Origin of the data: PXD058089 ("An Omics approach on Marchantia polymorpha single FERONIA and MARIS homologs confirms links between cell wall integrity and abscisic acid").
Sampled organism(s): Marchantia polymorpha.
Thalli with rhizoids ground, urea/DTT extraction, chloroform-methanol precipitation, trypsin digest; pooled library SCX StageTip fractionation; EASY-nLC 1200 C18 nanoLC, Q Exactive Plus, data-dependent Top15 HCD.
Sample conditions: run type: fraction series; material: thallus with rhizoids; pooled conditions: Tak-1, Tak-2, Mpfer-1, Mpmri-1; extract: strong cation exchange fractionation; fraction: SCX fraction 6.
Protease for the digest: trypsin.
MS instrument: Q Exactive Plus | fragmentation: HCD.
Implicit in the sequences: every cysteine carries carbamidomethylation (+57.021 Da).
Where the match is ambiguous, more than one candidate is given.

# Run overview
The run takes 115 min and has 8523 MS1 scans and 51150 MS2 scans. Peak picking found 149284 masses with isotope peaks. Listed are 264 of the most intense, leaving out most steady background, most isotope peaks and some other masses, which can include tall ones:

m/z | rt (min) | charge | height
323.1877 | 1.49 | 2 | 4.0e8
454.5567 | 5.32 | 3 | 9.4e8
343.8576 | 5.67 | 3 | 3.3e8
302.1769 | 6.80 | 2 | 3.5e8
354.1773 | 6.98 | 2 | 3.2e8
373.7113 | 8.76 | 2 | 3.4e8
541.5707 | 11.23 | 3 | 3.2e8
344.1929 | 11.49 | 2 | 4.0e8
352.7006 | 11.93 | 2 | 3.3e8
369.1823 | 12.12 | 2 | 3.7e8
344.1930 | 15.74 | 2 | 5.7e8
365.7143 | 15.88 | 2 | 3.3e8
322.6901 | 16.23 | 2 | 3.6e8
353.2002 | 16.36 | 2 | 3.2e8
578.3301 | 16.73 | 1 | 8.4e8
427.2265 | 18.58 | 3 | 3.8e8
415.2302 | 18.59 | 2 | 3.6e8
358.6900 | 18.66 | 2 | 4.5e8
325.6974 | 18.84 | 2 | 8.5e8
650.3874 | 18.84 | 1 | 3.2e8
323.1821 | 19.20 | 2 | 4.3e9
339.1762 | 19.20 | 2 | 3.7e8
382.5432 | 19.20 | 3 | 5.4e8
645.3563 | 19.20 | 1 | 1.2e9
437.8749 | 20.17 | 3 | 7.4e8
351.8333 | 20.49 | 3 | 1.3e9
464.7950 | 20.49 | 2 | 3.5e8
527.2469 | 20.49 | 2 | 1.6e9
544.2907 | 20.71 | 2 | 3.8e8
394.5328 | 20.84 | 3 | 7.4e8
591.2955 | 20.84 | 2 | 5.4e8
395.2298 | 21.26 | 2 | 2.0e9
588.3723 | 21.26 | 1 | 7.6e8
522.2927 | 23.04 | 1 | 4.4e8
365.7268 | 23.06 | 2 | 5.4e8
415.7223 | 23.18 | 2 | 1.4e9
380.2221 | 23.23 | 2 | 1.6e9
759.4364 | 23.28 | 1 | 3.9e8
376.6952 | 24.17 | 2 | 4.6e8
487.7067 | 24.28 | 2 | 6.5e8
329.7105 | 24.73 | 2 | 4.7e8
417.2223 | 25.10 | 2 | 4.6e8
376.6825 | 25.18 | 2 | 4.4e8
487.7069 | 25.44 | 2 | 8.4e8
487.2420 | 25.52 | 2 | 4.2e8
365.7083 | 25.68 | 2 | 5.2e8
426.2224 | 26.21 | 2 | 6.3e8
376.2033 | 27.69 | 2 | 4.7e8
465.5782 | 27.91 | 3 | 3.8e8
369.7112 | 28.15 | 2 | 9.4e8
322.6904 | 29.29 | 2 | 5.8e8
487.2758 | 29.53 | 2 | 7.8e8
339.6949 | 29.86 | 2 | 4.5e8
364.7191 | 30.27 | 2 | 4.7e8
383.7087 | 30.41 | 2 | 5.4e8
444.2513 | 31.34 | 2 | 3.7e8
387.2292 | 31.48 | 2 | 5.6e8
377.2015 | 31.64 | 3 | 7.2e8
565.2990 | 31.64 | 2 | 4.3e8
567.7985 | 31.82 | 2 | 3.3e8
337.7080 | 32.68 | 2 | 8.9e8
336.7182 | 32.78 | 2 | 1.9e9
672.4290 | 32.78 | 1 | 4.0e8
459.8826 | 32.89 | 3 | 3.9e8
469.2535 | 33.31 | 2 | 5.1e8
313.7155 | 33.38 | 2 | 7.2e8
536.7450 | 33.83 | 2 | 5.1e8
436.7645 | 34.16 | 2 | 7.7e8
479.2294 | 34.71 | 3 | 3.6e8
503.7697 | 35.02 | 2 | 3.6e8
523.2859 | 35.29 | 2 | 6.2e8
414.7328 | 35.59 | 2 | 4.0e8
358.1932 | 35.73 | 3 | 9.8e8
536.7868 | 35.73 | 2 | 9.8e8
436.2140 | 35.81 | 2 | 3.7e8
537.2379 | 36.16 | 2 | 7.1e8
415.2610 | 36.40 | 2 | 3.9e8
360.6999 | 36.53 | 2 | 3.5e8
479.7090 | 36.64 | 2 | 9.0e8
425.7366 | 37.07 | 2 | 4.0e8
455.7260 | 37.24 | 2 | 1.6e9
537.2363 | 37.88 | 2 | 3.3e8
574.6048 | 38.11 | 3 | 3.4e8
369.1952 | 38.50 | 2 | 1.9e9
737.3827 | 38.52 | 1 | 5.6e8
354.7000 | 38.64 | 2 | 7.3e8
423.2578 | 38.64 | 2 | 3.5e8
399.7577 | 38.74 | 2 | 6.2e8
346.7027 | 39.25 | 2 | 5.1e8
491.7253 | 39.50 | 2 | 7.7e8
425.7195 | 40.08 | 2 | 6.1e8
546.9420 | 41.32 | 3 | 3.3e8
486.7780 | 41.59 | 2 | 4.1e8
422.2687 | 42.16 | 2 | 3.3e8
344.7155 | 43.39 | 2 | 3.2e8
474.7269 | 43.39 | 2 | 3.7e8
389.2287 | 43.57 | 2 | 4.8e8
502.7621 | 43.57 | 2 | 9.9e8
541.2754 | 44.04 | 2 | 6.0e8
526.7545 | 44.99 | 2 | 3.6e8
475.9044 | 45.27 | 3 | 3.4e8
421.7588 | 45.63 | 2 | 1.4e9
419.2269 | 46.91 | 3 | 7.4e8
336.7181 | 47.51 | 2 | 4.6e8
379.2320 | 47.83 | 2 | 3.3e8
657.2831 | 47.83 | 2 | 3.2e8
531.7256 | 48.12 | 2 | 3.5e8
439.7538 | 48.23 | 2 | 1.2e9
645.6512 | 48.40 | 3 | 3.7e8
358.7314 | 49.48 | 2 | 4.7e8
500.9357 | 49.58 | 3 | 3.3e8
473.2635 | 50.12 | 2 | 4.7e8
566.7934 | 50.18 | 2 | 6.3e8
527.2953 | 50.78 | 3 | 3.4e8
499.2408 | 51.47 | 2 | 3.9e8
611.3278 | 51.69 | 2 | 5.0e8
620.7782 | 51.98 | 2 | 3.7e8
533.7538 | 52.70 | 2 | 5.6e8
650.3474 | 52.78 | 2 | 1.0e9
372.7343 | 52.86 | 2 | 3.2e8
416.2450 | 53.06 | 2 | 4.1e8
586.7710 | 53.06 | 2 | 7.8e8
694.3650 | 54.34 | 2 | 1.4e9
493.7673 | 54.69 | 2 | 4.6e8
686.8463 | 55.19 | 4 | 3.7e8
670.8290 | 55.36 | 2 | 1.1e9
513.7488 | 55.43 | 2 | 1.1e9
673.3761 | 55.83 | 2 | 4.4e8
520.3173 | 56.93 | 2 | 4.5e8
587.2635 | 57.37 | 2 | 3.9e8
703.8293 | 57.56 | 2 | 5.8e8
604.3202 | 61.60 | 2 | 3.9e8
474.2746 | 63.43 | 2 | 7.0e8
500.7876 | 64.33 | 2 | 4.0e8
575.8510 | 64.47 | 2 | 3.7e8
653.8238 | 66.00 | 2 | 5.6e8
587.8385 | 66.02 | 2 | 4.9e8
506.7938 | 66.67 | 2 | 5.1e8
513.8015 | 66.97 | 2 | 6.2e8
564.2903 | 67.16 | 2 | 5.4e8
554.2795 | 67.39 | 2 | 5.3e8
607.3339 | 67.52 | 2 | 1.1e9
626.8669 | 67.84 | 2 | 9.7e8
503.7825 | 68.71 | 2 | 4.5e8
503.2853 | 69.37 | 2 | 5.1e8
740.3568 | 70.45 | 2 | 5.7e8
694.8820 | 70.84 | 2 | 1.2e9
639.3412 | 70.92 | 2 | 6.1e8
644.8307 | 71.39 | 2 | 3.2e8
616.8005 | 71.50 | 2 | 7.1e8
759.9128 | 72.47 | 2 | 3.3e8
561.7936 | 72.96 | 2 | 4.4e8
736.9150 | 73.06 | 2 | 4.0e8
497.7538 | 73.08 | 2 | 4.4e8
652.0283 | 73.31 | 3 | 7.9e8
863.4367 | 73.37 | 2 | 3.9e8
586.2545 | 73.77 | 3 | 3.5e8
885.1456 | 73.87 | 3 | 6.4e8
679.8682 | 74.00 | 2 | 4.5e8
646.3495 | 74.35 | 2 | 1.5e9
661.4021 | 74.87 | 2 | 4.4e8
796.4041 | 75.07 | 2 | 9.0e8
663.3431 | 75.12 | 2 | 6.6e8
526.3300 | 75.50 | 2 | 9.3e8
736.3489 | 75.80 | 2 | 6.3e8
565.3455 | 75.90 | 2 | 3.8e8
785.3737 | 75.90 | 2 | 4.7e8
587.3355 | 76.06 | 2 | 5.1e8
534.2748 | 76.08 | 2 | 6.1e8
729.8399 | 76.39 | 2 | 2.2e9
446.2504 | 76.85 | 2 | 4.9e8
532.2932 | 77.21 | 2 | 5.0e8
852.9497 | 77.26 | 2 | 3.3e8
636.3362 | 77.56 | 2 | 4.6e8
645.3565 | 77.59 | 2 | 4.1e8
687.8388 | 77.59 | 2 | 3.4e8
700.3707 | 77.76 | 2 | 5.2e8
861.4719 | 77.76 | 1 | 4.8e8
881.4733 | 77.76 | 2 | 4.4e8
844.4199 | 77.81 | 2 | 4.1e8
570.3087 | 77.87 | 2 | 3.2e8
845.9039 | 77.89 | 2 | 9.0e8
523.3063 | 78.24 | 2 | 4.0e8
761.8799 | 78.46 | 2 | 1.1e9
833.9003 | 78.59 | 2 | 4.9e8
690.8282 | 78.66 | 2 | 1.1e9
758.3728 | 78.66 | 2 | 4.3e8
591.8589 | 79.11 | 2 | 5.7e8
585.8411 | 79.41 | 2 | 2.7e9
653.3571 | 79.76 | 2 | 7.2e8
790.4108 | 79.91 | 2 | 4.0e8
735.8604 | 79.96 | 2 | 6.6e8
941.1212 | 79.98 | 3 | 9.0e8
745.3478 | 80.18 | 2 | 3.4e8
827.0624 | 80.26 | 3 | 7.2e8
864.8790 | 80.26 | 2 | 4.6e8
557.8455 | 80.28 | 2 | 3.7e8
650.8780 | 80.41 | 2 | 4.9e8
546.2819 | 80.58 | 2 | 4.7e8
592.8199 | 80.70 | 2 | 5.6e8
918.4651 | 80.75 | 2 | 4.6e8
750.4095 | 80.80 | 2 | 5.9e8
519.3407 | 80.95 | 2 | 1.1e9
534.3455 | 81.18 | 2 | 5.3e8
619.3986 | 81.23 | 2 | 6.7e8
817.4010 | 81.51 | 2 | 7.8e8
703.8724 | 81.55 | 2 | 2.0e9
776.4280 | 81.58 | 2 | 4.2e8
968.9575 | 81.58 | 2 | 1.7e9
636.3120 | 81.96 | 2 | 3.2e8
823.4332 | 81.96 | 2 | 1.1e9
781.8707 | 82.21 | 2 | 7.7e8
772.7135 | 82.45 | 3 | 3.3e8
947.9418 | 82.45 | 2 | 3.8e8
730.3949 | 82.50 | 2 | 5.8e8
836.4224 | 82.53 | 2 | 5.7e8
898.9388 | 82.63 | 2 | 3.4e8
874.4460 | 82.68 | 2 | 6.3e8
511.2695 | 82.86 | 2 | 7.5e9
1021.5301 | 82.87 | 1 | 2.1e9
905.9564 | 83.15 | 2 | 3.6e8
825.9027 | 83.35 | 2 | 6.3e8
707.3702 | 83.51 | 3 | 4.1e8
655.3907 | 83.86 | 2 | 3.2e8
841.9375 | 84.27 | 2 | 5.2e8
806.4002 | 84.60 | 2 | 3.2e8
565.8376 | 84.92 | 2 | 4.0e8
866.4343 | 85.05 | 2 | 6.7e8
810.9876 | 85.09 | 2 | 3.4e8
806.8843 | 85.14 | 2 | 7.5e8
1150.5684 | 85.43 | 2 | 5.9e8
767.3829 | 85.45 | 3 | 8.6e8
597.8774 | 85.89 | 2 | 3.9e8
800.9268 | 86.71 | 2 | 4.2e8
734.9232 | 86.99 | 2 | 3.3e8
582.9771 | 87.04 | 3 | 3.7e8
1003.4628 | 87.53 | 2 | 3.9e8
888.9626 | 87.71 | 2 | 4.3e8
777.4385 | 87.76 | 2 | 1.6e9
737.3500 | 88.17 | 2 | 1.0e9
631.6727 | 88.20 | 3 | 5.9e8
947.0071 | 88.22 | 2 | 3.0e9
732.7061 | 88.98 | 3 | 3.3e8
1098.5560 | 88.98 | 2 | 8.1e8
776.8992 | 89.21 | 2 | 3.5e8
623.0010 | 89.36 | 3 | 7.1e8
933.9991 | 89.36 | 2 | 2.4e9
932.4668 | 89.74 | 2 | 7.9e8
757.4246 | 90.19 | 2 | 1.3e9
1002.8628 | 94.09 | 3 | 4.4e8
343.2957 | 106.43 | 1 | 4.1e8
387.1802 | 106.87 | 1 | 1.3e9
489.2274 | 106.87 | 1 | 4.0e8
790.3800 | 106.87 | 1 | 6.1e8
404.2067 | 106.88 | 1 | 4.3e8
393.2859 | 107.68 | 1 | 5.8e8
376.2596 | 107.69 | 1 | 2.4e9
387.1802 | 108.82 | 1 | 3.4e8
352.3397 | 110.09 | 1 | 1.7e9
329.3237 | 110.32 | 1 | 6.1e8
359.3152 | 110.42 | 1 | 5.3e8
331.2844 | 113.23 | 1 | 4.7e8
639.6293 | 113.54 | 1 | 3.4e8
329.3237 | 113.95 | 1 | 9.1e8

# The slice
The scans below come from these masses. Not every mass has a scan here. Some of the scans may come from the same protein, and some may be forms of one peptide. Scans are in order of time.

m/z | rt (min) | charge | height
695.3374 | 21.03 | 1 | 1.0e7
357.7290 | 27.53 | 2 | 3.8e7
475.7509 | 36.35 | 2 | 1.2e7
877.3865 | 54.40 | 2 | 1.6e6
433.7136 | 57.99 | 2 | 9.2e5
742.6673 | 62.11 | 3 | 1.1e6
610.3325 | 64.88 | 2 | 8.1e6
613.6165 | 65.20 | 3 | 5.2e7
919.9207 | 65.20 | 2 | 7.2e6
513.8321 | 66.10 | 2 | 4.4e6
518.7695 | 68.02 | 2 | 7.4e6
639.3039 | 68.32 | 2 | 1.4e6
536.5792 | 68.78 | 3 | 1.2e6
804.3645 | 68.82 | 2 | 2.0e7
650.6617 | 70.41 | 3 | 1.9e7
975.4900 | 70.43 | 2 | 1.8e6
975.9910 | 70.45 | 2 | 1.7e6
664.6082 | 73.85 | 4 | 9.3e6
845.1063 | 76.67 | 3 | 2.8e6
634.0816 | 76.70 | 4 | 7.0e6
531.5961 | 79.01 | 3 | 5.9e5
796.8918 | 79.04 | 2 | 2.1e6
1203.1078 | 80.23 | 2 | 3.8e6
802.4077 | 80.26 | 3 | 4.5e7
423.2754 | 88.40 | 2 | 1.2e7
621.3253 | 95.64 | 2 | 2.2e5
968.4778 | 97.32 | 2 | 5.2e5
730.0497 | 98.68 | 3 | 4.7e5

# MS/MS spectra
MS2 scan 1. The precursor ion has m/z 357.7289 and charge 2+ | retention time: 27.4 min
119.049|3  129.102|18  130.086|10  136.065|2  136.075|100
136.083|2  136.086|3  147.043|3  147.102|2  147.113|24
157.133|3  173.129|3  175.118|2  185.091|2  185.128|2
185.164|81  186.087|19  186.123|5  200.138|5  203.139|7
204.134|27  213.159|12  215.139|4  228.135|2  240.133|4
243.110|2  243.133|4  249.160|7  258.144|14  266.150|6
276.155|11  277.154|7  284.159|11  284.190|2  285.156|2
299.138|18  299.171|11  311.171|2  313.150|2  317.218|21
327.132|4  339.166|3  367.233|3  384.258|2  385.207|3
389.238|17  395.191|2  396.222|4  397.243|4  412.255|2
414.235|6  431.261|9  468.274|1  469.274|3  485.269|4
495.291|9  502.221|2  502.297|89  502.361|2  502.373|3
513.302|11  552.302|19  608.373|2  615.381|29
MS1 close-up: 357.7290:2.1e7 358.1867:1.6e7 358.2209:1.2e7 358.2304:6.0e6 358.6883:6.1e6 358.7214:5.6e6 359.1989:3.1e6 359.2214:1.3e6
Peptide candidates:
1. VIANLGK, confident, 99%
Fragment annotation: y5 = 502.297, a2 = 185.164, y6 = 615.381, y2 = 204.134, y1 = 147.113, y3 = 317.218, int AN = 186.087, y1-18 = 129.102, b2 = 213.159, int IAN = 299.171, y1-17 = 130.086, y4 = 431.261, y4-17 = 414.235, y2-18 = 186.123, int NL-28 = 200.138, y5-17 = 485.269, int IA-28 = 157.133, int IA = 185.128, int NLG = 285.156, int IANL = 412.255, int NL = 228.135

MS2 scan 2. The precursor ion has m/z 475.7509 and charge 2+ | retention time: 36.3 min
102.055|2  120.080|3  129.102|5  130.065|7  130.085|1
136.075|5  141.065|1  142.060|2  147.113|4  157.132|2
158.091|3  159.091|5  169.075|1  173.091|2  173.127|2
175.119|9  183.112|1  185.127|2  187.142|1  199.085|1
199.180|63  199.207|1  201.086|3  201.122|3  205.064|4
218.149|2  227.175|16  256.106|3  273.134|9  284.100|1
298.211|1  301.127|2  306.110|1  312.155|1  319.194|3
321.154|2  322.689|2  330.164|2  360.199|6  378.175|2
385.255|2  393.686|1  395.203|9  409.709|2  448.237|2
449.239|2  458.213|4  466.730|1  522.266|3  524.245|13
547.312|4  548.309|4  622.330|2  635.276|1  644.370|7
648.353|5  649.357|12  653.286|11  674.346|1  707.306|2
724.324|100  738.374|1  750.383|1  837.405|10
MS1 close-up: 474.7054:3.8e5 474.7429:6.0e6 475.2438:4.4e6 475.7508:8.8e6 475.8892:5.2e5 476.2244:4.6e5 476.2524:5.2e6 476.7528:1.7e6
Peptide candidates:
1. LIAEEGYR, confident, 99%
Fragment annotation: y6 = 724.324, a2 = 199.180, b2 = 227.175, y4 = 524.245, y5 = 653.286, y7 = 837.405, y1 = 175.119, y3 = 395.203, imm(Y) = 136.075, int AE = 201.086, y1-17 = 158.091, int AE-28 = 173.091, y3-17 = 378.175, imm(E) = 102.055, int IA = 185.127, int IA-28 = 157.132, y2-17 = 321.154, y5-18 = 635.276, b3 = 298.211

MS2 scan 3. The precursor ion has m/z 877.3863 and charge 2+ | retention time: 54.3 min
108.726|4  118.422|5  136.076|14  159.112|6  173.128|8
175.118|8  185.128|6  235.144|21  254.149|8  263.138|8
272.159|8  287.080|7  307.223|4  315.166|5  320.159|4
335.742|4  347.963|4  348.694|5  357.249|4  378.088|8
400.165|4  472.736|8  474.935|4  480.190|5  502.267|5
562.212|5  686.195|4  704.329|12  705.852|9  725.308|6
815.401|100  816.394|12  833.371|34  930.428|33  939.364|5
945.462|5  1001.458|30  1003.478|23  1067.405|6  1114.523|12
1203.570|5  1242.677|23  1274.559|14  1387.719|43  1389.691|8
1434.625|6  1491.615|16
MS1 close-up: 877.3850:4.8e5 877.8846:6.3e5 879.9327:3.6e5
Peptide candidates:
1. YVGCCLADPSEGGGGVR, confident, 99%
Fragment annotation: y9 = 815.401, y10 = 930.428, y11 = 1001.458, a2 = 235.144, y15 = 1491.615, imm(Y) = 136.076, y13 = 1274.559, y12 = 1114.523, int GCC = 378.088, b2 = 263.138, y1 = 175.118, y14 = 1434.625, int LA = 185.128, b8 = 939.364, y6 = 502.267, b4 = 480.190, b3 = 320.159

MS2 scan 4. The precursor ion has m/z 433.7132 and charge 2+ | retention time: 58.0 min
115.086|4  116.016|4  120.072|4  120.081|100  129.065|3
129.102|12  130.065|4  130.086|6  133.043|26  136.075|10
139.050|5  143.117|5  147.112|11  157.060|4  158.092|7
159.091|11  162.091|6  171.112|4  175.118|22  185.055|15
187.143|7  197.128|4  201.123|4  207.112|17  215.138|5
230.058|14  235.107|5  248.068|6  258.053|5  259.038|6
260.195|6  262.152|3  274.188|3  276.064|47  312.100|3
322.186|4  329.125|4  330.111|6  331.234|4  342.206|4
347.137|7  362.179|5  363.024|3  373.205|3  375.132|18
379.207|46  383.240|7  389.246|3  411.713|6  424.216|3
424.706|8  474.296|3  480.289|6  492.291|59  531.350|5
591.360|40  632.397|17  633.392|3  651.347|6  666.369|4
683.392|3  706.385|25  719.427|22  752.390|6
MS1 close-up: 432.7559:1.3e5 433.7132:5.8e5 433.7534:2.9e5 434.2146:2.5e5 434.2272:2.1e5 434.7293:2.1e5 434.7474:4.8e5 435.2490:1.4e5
Peptide candidates:
1. CDVLGFR, confident, 99%
Fragment annotation: imm(F) = 120.081, y4 = 492.291, b2 = 276.064, y3 = 379.207, y5 = 591.360, a1 = 133.043, y6 = 706.385, y1 = 175.118, b3 = 375.132, precursor-18^2 = 424.706, a3 = 347.137, y1-17 = 158.092, a2 = 248.068, int LG-28 = 143.117, y3-17 = 362.179, b2-18 = 258.053, y2 = 322.186, int LG = 171.112

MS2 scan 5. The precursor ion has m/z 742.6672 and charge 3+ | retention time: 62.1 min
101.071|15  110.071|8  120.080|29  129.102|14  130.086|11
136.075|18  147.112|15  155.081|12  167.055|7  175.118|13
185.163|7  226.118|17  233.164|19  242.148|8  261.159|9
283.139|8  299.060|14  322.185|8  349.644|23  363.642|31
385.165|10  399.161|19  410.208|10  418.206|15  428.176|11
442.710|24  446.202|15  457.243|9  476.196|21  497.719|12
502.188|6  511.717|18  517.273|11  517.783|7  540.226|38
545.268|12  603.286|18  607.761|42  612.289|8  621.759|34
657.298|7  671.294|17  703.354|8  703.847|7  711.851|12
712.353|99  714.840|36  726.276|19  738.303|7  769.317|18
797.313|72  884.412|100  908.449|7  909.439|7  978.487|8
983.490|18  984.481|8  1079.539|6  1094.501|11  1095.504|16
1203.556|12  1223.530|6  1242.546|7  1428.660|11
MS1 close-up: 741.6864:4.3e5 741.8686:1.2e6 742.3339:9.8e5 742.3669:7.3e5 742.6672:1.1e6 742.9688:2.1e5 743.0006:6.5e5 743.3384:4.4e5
Peptide candidates:
1. DDRDSHAPGAGYVPQSDFYK as its M+1 isotope, confident, 99%
Fragment annotation: y7 = 884.412, b7 = 797.313, b11^2 = 540.226, y13^2 = 714.840, b12^2 = 621.759, b6^2 = 363.642, imm(F) = 120.080, y7^2 = 442.710, b9^2 = 476.196, b7^2 = 399.161, b6 = 726.276, y8 = 983.490, b10^2 = 511.717, imm(Y) = 136.075, a7 = 769.317, int PQ = 226.118, b13^2 = 671.294, y1 = 147.112, imm(Q) = 101.071, int PGAGY = 446.202, y1-18 = 129.102, int PGAGYV = 545.268, int PG = 155.081, y10 = 1203.556, y13 = 1428.660, int PQSD = 428.176, y1-17 = 130.086, y3 = 457.243, int PGAG = 283.139, imm(H) = 110.071, int PQSDFY = 738.303, b4 = 502.188

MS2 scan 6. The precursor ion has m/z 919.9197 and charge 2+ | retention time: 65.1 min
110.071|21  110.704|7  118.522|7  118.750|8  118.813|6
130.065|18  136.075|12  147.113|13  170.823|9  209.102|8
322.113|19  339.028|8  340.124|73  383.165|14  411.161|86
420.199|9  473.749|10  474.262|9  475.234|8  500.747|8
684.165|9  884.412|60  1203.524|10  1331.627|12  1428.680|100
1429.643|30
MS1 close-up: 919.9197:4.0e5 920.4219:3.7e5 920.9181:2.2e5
Peptide candidates:
1. DSHAPGAGYVPQSDFYK, fairly confident, 90%
Fragment annotation: y13 = 1428.680, b4 = 411.161, b3 = 340.124, y7 = 884.412, imm(H) = 110.071, b3-18 = 322.113, a4 = 383.165, y1 = 147.113, imm(Y) = 136.075, y12 = 1331.627, int HA = 209.102

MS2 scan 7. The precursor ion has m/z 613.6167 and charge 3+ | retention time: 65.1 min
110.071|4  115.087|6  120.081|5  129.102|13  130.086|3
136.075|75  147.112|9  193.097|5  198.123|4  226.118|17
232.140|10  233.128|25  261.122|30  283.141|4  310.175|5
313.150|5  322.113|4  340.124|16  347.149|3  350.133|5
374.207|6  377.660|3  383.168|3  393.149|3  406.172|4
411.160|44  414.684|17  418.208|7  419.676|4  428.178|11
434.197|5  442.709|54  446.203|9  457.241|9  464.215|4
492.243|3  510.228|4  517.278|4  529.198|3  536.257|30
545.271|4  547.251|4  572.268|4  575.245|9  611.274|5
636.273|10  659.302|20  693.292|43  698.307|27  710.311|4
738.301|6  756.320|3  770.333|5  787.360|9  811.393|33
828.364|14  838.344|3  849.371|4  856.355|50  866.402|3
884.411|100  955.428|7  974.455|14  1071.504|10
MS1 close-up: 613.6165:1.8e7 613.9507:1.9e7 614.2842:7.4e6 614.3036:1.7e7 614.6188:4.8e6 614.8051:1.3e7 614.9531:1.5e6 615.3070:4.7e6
The same neutral mass as scan 6, at another charge and at about the same time. Recurring here: that scan's b3, b4, y1 and y7.
Peptide candidates:
1. DSHAPGAGYVPQSDFYK, confident, 99%
Fragment annotation: y7 = 884.411, imm(Y) = 136.075, y7^2 = 442.709, b9 = 856.355, b4 = 411.160, b8 = 693.292, y5 = 659.302, int PQ = 226.118, b3 = 340.124, a9 = 828.364, y1-18 = 129.102, int PQSD = 428.178, b7 = 636.273, y1 = 147.112, y3 = 457.241, int PGAGY = 446.203, y6 = 787.360, int PQSDF = 575.245, b10 = 955.428, int PQSDFY = 738.301, y7-17^2 = 434.197, y2 = 310.175, int PQS = 313.150, imm(F) = 120.081, int SDF = 350.133, y6-17 = 770.333, y4 = 572.268, int PGAGYV = 545.271, b3-18 = 322.113, imm(H) = 110.071, b9-18^2 = 419.676, int PQ-28 = 198.123, int PGAG = 283.141, y1-17 = 130.086, b8^2 = 347.149, y7-18 = 866.402, a4 = 383.168, b4-18 = 393.149, b9-18 = 838.344, y8^2 = 492.243
Likely interfering peptide: GVPYISTYDGR, 2+, precursor 614.30. Ions: y2 = 232.140, y4 = 510.228, y5 = 611.274, y6 = 698.307, y7 = 811.393, y8 = 974.455, y9 = 1071.504

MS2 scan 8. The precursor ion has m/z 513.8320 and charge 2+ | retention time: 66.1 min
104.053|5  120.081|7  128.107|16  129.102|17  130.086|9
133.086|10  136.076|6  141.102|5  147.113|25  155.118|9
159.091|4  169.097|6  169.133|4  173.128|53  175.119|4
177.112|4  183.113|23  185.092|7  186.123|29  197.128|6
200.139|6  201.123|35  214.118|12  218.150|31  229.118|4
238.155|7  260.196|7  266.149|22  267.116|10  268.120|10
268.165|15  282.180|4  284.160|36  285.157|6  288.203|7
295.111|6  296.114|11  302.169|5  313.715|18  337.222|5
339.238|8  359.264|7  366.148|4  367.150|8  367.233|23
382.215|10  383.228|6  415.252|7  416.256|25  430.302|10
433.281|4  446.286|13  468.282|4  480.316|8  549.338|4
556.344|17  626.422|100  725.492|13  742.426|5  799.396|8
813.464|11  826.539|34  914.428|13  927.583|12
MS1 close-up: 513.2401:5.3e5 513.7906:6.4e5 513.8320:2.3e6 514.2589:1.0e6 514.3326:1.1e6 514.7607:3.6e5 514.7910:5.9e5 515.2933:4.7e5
Peptide candidates:
1. VTTVPVAVLK, confident, 99%
Fragment annotation: y6 = 626.422, a2 = 173.128, b3-18 = 284.160, b2 = 201.123, y8 = 826.539, y1 = 147.113, b2-18 = 183.113, int VPVA = 367.233, y6^2 = 313.715, y1-18 = 129.102, int PVA = 268.165, y7 = 725.492, y9 = 927.583, y4 = 430.302, y1-17 = 130.086, int PVAVL = 480.316, y2 = 260.196, y3 = 359.264, b4-18 = 383.228, int VP = 197.128, b3 = 302.169, int VP-28 = 169.133

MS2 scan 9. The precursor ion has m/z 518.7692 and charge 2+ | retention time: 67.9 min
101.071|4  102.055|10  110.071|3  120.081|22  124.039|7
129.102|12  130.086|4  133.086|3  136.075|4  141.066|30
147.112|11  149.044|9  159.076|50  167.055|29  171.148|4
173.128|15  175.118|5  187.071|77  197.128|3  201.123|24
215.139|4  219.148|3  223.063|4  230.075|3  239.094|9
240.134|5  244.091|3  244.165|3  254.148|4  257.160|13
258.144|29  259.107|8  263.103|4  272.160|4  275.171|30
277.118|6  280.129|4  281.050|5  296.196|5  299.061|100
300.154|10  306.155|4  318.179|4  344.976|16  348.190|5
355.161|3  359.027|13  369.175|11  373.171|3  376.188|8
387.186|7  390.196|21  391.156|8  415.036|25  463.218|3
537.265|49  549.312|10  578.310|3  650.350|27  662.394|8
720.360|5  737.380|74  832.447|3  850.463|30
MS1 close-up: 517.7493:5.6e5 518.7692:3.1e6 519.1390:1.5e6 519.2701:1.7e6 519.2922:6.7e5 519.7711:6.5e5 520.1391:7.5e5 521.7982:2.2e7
Peptide candidates:
1. GELSIFDQK, confident, 99%
Fragment annotation: b2 = 187.071, y6 = 737.380, a2 = 159.076, y4 = 537.265, y2 = 275.171, y7 = 850.463, y2-17 = 258.144, y5 = 650.350, int LS = 201.123, imm(F) = 120.081, y3 = 390.196, int LS-28 = 173.128, y2-18 = 257.160, y1-18 = 129.102, b4-18 = 369.175, y1 = 147.112, b3 = 300.154, imm(E) = 102.055, int IFD = 376.188, b4 = 387.186, int SIF = 348.190, y6-17 = 720.360, imm(Q) = 101.071, y1-17 = 130.086, int FD = 263.103, a3 = 272.160, int SIFD = 463.218, y3-17 = 373.171, int DQ = 244.091, y7-18 = 832.447

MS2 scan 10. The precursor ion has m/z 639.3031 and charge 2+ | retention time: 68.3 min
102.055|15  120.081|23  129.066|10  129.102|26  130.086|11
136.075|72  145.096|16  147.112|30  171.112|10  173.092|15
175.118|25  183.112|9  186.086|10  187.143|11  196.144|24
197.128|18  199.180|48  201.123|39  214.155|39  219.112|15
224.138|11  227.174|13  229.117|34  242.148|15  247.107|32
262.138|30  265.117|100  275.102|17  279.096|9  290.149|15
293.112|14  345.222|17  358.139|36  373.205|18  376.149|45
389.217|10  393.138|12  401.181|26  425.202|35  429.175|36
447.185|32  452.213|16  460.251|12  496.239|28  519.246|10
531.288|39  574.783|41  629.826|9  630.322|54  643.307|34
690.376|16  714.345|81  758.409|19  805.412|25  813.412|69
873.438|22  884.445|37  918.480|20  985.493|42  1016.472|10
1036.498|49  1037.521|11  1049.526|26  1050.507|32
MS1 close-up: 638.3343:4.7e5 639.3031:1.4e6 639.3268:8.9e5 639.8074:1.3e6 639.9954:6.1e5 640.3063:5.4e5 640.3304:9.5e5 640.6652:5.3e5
Peptide candidates:
1. EYTAVAFAYDK, confident, 99%
Fragment annotation: a2 = 265.117, y6 = 714.345, imm(Y) = 136.075, y7 = 813.412, b3-18 = 376.149, y9 = 985.493, y10^2 = 574.783, y8 = 884.445, y3 = 425.202, y5 = 643.307, b4-18 = 447.185, y1 = 147.112, y2 = 262.138, y4 = 496.239, y1-18 = 129.102, imm(F) = 120.081, b2-18 = 275.102, int TA-28 = 145.096, a1 = 102.055, int AFA = 290.149, int AF = 219.112, int TA = 173.092, b2 = 293.112, y1-17 = 130.086, int AVAF = 389.217, int AV = 171.112, b9 = 1016.472, int YD = 279.096
Likely interfering peptide: QIYDNIADVAR, 2+, precursor 639.33. Ions: y1 = 175.118, b2 = 242.148, y3 = 345.222, y4 = 460.251, y5 = 531.288, y7 = 758.409, y8 = 873.438, y9 = 1036.498

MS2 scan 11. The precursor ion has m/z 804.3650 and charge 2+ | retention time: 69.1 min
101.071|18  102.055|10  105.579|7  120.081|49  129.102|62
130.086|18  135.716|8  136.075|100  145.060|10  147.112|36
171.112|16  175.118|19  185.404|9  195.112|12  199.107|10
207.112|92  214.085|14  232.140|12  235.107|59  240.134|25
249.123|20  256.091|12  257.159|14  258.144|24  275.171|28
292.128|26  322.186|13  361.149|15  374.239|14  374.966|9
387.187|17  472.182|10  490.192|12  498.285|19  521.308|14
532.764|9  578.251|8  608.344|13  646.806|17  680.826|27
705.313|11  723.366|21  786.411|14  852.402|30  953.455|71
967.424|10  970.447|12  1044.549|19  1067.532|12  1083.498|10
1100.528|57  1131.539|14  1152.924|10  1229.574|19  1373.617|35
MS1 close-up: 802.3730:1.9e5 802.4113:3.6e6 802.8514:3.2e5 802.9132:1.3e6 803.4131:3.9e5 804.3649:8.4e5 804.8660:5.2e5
Peptide candidates:
1. YAGSEFTEDSFVQK, confident, 99%
Fragment annotation: imm(Y) = 136.075, a2 = 207.112, y8 = 953.455, y1-18 = 129.102, b2 = 235.107, y9 = 1100.528, imm(F) = 120.081, y1 = 147.112, y12 = 1373.617, y7 = 852.402, y2 = 275.171, b3 = 292.128, y2-17 = 258.144, y6 = 723.366, int FT = 249.123, y10 = 1229.574, imm(Q) = 101.071, y1-17 = 130.086, b4-18 = 361.149, y4 = 521.308, y2-18 = 257.159, y3 = 374.239, y5 = 608.344, b5-18 = 490.192, int GS = 145.060, imm(E) = 102.055, y9-17 = 1083.498

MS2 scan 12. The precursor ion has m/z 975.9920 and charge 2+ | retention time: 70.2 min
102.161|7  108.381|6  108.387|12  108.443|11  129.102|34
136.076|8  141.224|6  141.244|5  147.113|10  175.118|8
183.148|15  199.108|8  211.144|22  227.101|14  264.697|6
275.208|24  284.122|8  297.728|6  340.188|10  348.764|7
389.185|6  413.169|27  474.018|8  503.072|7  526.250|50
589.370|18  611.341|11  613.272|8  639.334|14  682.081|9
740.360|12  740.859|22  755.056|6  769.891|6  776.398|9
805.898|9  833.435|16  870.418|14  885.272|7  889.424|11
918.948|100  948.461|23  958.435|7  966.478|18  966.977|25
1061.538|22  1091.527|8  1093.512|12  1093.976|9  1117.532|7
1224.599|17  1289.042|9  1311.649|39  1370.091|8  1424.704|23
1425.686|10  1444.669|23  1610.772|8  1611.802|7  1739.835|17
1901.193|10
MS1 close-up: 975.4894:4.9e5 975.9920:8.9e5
Peptide candidates:
1. IPEGELSYIDEDNSLKK as its M+1 isotope, confident, 99%
Fragment annotation: y16^2 = 918.948, b5 = 526.250, y11 = 1311.649, y1-18 = 129.102, int PEGE = 413.169, precursor-17^2 = 966.977, y2 = 275.208, y12 = 1424.704, y8 = 948.461, y9 = 1061.538, b2 = 211.144, y5 = 589.370, precursor-18^2 = 966.478, y10 = 1224.599, y15 = 1739.835, y7 = 833.435, a2 = 183.148, b6 = 639.334, y15^2 = 870.418, int PE = 227.101, a6 = 611.341, b8 = 889.424, y1 = 147.113, b3 = 340.188, y14^2 = 805.898, y14 = 1610.772, int PEG = 284.122, int PE-28 = 199.108, imm(Y) = 136.076, b10 = 1117.532

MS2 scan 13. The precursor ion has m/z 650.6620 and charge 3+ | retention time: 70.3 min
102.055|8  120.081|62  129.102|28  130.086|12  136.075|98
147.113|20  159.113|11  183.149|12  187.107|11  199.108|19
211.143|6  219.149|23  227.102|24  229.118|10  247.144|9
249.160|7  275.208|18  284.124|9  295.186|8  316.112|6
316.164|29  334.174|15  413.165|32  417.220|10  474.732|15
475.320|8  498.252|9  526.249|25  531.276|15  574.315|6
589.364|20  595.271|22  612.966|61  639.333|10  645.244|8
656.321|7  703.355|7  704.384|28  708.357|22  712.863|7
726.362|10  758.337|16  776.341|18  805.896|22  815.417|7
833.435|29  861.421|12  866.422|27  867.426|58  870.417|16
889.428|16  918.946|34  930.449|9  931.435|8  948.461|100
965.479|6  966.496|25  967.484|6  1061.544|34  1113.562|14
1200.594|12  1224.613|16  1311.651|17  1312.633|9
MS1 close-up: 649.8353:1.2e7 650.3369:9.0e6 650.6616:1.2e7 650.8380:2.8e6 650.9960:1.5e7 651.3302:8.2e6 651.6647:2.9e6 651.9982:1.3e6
Peptide candidates:
1. IPEGELSYIDEDNSLKK, confident, 99%
Fragment annotation: y8 = 948.461, imm(Y) = 136.075, y16^3 = 612.966, y16^2 = 918.946, y9 = 1061.544, int PEGE = 413.165, y7 = 833.435, y1-18 = 129.102, y6 = 704.384, b5 = 526.249, int PE = 227.102, b7-18 = 708.357, y14^2 = 805.896, y1 = 147.113, y5 = 589.364, int PE-28 = 199.108, y2 = 275.208, y11 = 1311.651, b8 = 889.428, y15^2 = 870.417, y10 = 1224.613, y8^2 = 474.732, y9^2 = 531.276, y1-17 = 130.086, a2 = 183.149, y15-18^2 = 861.421, y7^2 = 417.220, b6 = 639.333, int ID = 229.118, b7 = 726.362, a5 = 498.252, y8-18 = 930.449, int PEG = 284.124, imm(E) = 102.055, y4 = 475.320, y5^2 = 295.186, y8-17 = 931.435, y7-18 = 815.417, y12^2 = 712.863, y11^2 = 656.321, int EGE = 316.112, b2 = 211.143
Likely interfering peptide: VSFVYEQDIAK, 2+, precursor 649.83. Ions: b2 = 187.107, b3 = 334.174, y5 = 574.315, y6 = 703.355, y7 = 866.422

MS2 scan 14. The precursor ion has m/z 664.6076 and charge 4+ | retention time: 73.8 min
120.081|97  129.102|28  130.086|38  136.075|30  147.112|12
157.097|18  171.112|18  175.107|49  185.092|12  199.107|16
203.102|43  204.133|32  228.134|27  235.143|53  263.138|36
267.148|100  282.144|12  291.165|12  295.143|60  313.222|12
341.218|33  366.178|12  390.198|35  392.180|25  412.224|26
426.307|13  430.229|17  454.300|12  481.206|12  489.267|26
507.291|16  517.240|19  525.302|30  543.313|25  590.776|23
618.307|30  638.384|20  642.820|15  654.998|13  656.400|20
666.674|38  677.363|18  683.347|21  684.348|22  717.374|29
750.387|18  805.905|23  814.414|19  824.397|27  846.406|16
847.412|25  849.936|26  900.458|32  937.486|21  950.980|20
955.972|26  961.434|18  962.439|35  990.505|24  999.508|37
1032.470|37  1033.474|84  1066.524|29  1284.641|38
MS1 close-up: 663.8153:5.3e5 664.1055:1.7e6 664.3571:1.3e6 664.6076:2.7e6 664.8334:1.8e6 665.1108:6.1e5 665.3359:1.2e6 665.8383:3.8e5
Peptide candidates: unassigned

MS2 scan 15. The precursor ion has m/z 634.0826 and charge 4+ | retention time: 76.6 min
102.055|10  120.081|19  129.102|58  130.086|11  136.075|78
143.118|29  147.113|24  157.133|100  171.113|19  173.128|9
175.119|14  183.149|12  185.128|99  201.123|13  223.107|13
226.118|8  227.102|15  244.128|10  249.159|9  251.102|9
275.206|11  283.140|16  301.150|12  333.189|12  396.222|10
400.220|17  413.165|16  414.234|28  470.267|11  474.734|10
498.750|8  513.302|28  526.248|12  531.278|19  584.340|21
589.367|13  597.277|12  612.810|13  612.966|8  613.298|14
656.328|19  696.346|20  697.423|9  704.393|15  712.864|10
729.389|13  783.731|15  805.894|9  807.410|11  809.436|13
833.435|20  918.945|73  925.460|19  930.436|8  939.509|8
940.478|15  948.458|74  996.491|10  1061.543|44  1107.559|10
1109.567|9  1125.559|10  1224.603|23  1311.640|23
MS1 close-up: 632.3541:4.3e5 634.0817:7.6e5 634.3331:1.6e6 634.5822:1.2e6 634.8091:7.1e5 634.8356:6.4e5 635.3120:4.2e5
Compared with scan 13, the neutral mass is about 583.34 Da heavier. Shared peaks include that scan's y9^2, y10, y11, y11^2, y12^2, y14^2, y16^2 and y16^3.
Peptide candidates:
1. IAVGDKIPEGELSYIDEDNSLKK, confident, 99%
Fragment annotation: a2 = 157.133, b2 = 185.128, imm(Y) = 136.075, y8 = 948.458, y16^2 = 918.945, y1-18 = 129.102, y9 = 1061.543, int AV-28 = 143.118, int GDKI = 414.234, y1 = 147.113, y11 = 1311.640, y10 = 1224.603, b6 = 584.340, y7 = 833.435, y11^2 = 656.328, int AV = 171.113, y9^2 = 531.278, int VGDK = 400.220, int PEGE = 413.165, y21^3 = 783.731, y6 = 704.393, int PE = 227.102, y16^3 M+1 = 613.298, int SY-28 = 223.107, int LS = 201.123, y10^2 = 612.810, y5 = 589.367, int GDK = 301.150, int PEGEL = 526.248, y22^3 = 807.410, y1-17 = 130.086, y2 = 275.206, y20^2 = 1125.559, int DK = 244.128, y8^2 = 474.734, y12^2 = 712.864, imm(E) = 102.055, y14^2 = 805.894, int LS-28 = 173.128, b7 = 697.423, int SY = 251.102, y16^3 = 612.966

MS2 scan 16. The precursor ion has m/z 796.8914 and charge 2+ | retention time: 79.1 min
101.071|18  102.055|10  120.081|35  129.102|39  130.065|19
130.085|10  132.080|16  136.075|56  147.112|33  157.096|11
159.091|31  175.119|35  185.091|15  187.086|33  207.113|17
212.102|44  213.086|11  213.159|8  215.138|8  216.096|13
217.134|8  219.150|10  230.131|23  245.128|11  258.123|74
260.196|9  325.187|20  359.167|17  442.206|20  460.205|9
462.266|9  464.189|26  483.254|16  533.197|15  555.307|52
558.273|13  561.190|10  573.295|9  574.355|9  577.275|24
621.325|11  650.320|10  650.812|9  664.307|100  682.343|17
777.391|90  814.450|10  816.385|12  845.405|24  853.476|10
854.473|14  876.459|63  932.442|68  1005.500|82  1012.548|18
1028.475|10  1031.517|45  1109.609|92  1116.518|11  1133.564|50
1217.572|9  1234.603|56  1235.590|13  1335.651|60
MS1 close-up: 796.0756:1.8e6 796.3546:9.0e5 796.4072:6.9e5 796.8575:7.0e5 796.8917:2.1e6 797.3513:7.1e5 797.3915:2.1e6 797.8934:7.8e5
Peptide candidates:
1. AWTTQEVISLCER, confident, 99%
Fragment annotation: y5 = 664.307, y6 = 777.391, y8 = 1005.500, b2 = 258.123, y7 = 876.459, y11 = 1335.651, y10 = 1234.603, y9 = 1133.564, y1 = 175.119, imm(W) = 159.091, y3 = 464.189, y4 = 577.275, a2 = 230.131, b4-18 = 442.206, imm(Q) = 101.071, b3 = 359.167, y9-18^2 = 558.273, b7 = 816.385, imm(E) = 102.055, int TTQE = 460.205, y10-17 = 1217.572, int VI = 213.159
Likely interfering peptide: SDDGWVSYGYSSLR, 2+, precursor 796.35. Ions: y4 = 462.266, b5 = 561.190, y8 = 932.442, y9 = 1031.517

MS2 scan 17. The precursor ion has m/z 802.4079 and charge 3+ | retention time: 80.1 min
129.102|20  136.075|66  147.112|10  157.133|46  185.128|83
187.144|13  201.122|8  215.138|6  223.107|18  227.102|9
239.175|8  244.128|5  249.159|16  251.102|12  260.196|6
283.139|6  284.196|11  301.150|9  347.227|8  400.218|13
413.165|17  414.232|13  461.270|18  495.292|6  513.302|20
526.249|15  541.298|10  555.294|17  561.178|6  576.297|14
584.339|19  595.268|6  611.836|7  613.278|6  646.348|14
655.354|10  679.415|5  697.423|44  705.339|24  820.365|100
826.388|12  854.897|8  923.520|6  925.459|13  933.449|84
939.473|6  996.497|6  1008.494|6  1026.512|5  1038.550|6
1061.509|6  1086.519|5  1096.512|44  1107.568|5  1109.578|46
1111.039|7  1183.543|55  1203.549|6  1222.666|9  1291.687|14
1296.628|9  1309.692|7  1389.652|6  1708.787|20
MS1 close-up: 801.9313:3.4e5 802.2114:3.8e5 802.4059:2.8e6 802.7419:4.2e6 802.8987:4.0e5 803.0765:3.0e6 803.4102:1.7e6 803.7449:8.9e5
Relative to scan 15, this peptide measures about 128.10 Da lighter. The peaks in common include that scan's b2, b6, b7 and y1. Shifted by that mass: scan 15's y5 to 461.270 (y4 here), y6 to 576.297 (y5 here), y7 to 705.339 (y6 here), y8 to 820.365 (y7 here), y9 to 933.449 (y8 here).
Peptide candidates:
1. IAVGDKIPEGELSYIDEDNSLK, confident, 99%
Fragment annotation: y7 = 820.365, y8 = 933.449, b2 = 185.128, imm(Y) = 136.075, y10 = 1183.543, a2 = 157.133, b11 = 1109.578, y9 = 1096.512, b7 = 697.423, y6 = 705.339, y15 = 1708.787, y1-18 = 129.102, b6 = 584.339, int SY-28 = 223.107, y4 = 461.270, b11^2 = 555.294, int PEGE = 413.165, int PEGEL = 526.249, b13-18^2 = 646.348, y5 = 576.297, b13-18 = 1291.687, int GDKI = 414.232, int VGDK = 400.218, int SY = 251.102, b3 = 284.196, y1 = 147.112, b13^2 = 655.354, y11 = 1296.628, int GDK = 301.150, int PE = 227.102, b12 = 1222.666, y15^2 = 854.897, y3 = 347.227, int LS = 201.122, b12^2 = 611.836, b13 = 1309.692, y20^2 = 1111.039, y2 = 260.196, y19^2 = 1061.509, b9 = 923.520, int PEGELS = 613.278, b7-18 = 679.415, int DK = 244.128

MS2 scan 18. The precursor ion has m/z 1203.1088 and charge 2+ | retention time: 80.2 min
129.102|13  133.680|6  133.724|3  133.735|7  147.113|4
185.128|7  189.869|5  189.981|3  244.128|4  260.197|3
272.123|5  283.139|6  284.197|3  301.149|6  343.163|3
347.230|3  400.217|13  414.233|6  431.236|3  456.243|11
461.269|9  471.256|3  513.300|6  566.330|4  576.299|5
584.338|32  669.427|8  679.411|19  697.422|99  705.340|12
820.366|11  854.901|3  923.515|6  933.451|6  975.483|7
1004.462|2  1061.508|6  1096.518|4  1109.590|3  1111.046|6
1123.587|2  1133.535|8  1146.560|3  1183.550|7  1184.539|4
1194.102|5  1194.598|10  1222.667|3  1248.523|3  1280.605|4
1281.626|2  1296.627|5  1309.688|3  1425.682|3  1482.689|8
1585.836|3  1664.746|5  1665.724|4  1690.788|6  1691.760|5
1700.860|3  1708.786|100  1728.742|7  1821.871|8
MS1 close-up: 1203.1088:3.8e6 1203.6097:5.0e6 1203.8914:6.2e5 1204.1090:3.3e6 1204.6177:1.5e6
The same neutral mass as scan 17, in a different charge state and at about the same time. Recurring here: that scan's y8, y9, y10, y11, y15, y15^2, y19^2 and y20^2.
Peptide candidates:
1. IAVGDKIPEGELSYIDEDNSLK, confident, 99%
Fragment annotation: y15 = 1708.786, b7 = 697.422, b6 = 584.338, b7-18 = 679.411, y1-18 = 129.102, int VGDK = 400.217, y6 = 705.340, b5 = 456.243, y7 = 820.366, precursor-17^2 = 1194.598, y4 = 461.269, y16 = 1821.871, a7 = 669.427, y13 = 1482.689, y10 = 1183.550, b2 = 185.128, y17^2 = 975.483, int GDK = 301.149, y20^2 = 1111.046, int GDKI = 414.233, b9 = 923.515, y8 = 933.451, y19^2 = 1061.508, y15-18 = 1690.788, int VGD = 272.123, y11 = 1296.627, y15-17 = 1691.760, precursor-18^2 = 1194.102, y5 = 576.299, y9 = 1096.518, int DK = 244.128, b6-18 = 566.330, y1 = 147.113, b11 = 1109.590, y15^2 = 854.901, int AVGD = 343.163, b3 = 284.197, b12 = 1222.667, b15 = 1585.836, b13 = 1309.688, b16 = 1700.860, y12 = 1425.682, y3 = 347.230, y21^2 = 1146.560, y2 = 260.197

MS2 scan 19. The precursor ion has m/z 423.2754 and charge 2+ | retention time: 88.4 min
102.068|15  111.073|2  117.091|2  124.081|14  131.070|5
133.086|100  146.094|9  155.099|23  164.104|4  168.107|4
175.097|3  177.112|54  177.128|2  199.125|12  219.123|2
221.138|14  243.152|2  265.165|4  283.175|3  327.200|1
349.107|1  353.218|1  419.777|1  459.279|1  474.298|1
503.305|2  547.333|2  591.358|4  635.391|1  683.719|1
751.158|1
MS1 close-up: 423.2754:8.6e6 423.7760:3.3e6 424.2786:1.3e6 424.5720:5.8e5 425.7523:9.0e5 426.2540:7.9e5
Peptide candidates: unknown

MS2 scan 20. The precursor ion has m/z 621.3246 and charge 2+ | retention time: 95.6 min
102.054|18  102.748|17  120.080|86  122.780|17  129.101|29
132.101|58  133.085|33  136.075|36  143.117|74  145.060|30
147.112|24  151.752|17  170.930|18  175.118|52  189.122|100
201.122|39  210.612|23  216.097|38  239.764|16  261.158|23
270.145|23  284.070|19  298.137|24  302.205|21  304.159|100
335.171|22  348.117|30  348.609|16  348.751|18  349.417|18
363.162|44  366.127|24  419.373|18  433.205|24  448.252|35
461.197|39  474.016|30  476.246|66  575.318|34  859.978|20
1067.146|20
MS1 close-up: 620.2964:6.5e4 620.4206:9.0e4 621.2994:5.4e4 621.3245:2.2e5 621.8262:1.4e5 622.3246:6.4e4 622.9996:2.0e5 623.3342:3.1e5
Peptide candidates:
1. SGAFLVYDSIGL, confident, 99%
Fragment annotation: y2 = 189.122, imm(F) = 120.080, b5 = 476.246, y1 = 132.101, b4 = 363.162, b3 = 216.097, imm(Y) = 136.075, a5 = 448.252, b6 = 575.318, int YDS-18 = 348.117, b2 = 145.060, int YDS = 366.127, a4 = 335.171, y3 = 302.205

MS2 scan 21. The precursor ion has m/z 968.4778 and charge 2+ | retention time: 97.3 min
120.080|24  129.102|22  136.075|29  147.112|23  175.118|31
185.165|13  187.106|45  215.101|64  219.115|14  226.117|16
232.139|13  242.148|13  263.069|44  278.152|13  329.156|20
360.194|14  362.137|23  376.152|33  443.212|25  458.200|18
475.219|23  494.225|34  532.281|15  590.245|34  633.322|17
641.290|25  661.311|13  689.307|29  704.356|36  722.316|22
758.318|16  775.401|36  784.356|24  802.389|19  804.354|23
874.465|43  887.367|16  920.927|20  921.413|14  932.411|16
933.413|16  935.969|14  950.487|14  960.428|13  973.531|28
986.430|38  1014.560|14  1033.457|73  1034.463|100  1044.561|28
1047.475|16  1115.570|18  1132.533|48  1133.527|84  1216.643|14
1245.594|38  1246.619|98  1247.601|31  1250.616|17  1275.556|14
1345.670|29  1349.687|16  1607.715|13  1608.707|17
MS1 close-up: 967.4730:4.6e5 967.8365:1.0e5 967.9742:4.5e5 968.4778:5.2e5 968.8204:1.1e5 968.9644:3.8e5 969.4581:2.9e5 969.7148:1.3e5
Peptide candidates:
1. DVLDM(+15.99)VLVTQYFDTMK as its M+2 isotope, fairly confident, 90%
Fragment annotation: y8 M+1 = 1034.463, y9 M+1 = 1133.527, y8 = 1033.457, b2 = 215.101, y9 = 1132.533, a2 = 187.106, y4 = 494.225, b5 = 590.245, int LDM(+15.99) = 376.152, imm(Y) = 136.075, b6 = 689.307, y5 = 641.290, b4 = 443.212, imm(F) = 120.080, int DM(+15.99)V = 362.137, y1 = 147.112, y6 = 804.354, int VLDM(+15.99) = 475.219, y1-18 = 129.102, b7 = 802.389, y7 M+1 = 933.413, y7 = 932.411, int M(+15.99)VL = 360.194, y2 = 278.152

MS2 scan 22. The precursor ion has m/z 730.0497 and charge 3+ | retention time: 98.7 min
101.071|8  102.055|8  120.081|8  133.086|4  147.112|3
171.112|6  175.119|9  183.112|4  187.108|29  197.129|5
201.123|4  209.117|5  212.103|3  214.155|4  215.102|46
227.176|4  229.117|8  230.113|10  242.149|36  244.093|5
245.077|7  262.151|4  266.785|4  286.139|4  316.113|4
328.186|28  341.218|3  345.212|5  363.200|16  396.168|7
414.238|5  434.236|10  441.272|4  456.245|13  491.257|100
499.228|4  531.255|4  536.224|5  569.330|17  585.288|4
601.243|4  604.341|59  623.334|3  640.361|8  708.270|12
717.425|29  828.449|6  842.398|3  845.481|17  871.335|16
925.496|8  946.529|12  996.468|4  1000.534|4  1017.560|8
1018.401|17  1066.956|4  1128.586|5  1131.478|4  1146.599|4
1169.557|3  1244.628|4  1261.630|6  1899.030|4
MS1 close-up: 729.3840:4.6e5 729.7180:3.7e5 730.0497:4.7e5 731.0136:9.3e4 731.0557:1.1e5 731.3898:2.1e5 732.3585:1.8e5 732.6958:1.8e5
Peptide candidates:
1. DVLQLADGLDEATQLLGATSR as its M+2 isotope, confident, 99%
Fragment annotation: y5 = 491.257, y6 = 604.341, b2 = 215.102, int LQ = 242.149, a2 = 187.108, y7 = 717.425, b3 = 328.186, b5 = 569.330, y8 = 845.481, y3 = 363.200, b4 = 456.245, y9 = 946.529, y4 = 434.236, int TQ = 230.113, y1 = 175.119, imm(Q) = 101.071, int LD = 229.117, imm(E) = 102.055, y10 = 1017.560, b9 = 925.496, b6 = 640.361, int DE = 245.077, y12 = 1261.630, int GL = 171.112, y8-17 = 828.449, int ADG = 244.093, y8-18^2 = 414.238, int LQ-28 = 214.155, int LD-28 = 201.123, y10-17 = 1000.534, y2 = 262.151, int DGL = 286.139, y11 = 1146.599, int DEA = 316.113, int LL = 227.176, b6-17 = 623.334, int TQ-18 = 212.103, b11 = 1169.557, int VLQ = 341.218

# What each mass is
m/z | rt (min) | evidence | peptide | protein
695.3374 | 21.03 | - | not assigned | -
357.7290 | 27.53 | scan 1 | VIANLGK | Geranylgeranyl diphosphate synthase (A0A176VUZ2)
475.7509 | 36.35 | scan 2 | LIAEEGYR | Amidohydrolase-related domain-containing protein (A0A176WQJ3)
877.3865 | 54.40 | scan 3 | YVGCCLADPSEGGGGVR | Amidohydrolase-related domain-containing protein (A0A176WQJ3)
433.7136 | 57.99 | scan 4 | CDVLGFR | Peptidase S9 prolyl oligopeptidase catalytic domain-containing protein (A0AAF6BDS2)
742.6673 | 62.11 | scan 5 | DDRDSHAPGAGYVPQSDFYK as its M+1 isotope | PII protein (A0A176WE07)
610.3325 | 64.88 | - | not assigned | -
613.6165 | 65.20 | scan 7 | DSHAPGAGYVPQSDFYK | PII protein (A0A176WE07)
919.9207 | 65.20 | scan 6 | DSHAPGAGYVPQSDFYK | PII protein (A0A176WE07)
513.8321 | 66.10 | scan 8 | VTTVPVAVLK | a variant or close relative of NmrA-like domain-containing protein (A0A176WK64)
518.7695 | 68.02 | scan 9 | GELSIFDQK | Geranylgeranyl diphosphate synthase (A0A176VUZ2)
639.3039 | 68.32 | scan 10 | EYTAVAFAYDK | Peptidase S9 prolyl oligopeptidase catalytic domain-containing protein (A0AAF6BDS2)
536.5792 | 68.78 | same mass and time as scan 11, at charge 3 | YAGSEFTEDSFVQK | PII protein (A0A176WE07)
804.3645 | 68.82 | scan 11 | YAGSEFTEDSFVQK | PII protein (A0A176WE07)
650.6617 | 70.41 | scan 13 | IPEGELSYIDEDNSLKK | Glutaredoxin-dependent peroxiredoxin (A0A176VNN0)
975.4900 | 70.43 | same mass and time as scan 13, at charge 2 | IPEGELSYIDEDNSLKK | Glutaredoxin-dependent peroxiredoxin (A0A176VNN0)
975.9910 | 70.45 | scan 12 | IPEGELSYIDEDNSLKK as its M+1 isotope | Glutaredoxin-dependent peroxiredoxin (A0A176VNN0)
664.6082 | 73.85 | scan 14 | not assigned | -
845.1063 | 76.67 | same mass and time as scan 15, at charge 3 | IAVGDKIPEGELSYIDEDNSLKK | Glutaredoxin-dependent peroxiredoxin (A0A176VNN0)
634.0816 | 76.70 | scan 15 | IAVGDKIPEGELSYIDEDNSLKK | Glutaredoxin-dependent peroxiredoxin (A0A176VNN0)
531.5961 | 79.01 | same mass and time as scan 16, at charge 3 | AWTTQEVISLCER | NmrA-like domain-containing protein (A0A176WK64)
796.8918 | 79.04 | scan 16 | AWTTQEVISLCER | NmrA-like domain-containing protein (A0A176WK64)
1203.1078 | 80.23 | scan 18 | IAVGDKIPEGELSYIDEDNSLK | Glutaredoxin-dependent peroxiredoxin (A0A176VNN0)
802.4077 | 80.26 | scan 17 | IAVGDKIPEGELSYIDEDNSLK | Glutaredoxin-dependent peroxiredoxin (A0A176VNN0)
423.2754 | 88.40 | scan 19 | not assigned | -
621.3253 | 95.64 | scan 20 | SGAFLVYDSIGL | Peptidase S9 prolyl oligopeptidase catalytic domain-containing protein (A0AAF6BDS2)
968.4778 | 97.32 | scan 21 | DVLDM(+15.99)VLVTQYFDTMK as its M+2 isotope | Band 7 domain-containing protein (A0A176VVM3)
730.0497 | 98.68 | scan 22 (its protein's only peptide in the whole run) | DVLQLADGLDEATQLLGATSR as its M+2 isotope | Nicastrin (A0AAF6B4G0) (rests on one peptide)

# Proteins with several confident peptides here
- Scans 1 and 9: 2 peptides of Geranylgeranyl diphosphate synthase (AXG93_2253s1070, A0A176VUZ2). These scans cover residues 331-337 and 462-470 of its 487 residues.
- Scans 2 and 3: 2 peptides of Amidohydrolase-related domain-containing protein (AXG93_2587s1050, A0A176WQJ3). These scans cover residues 268-284 and 289-296 of its 485 residues.
- Scans 4, 10 and 20: 3 peptides of Peptidase S9 prolyl oligopeptidase catalytic domain-containing protein (Mp_5g01370, A0AAF6BDS2). These scans cover residues 267-273, 288-298 and 644-655 of its 655 residues.
- Scans 5, 6, 7 and 11: 3 peptides of PII protein (AXG93_3233s1050, A0A176WE07). These scans cover residues 78-97 and 171-184 of its 253 residues.
- Scans 8 and 16: 2 peptides of NmrA-like domain-containing protein (AXG93_2139s1110, A0A176WK64) or of its close relatives.
- Scans 12, 13, 15, 17 and 18: 3 peptides of Glutaredoxin-dependent peroxiredoxin (AXG93_221s1030, A0A176VNN0). These scans cover residues 29-51 of its 189 residues.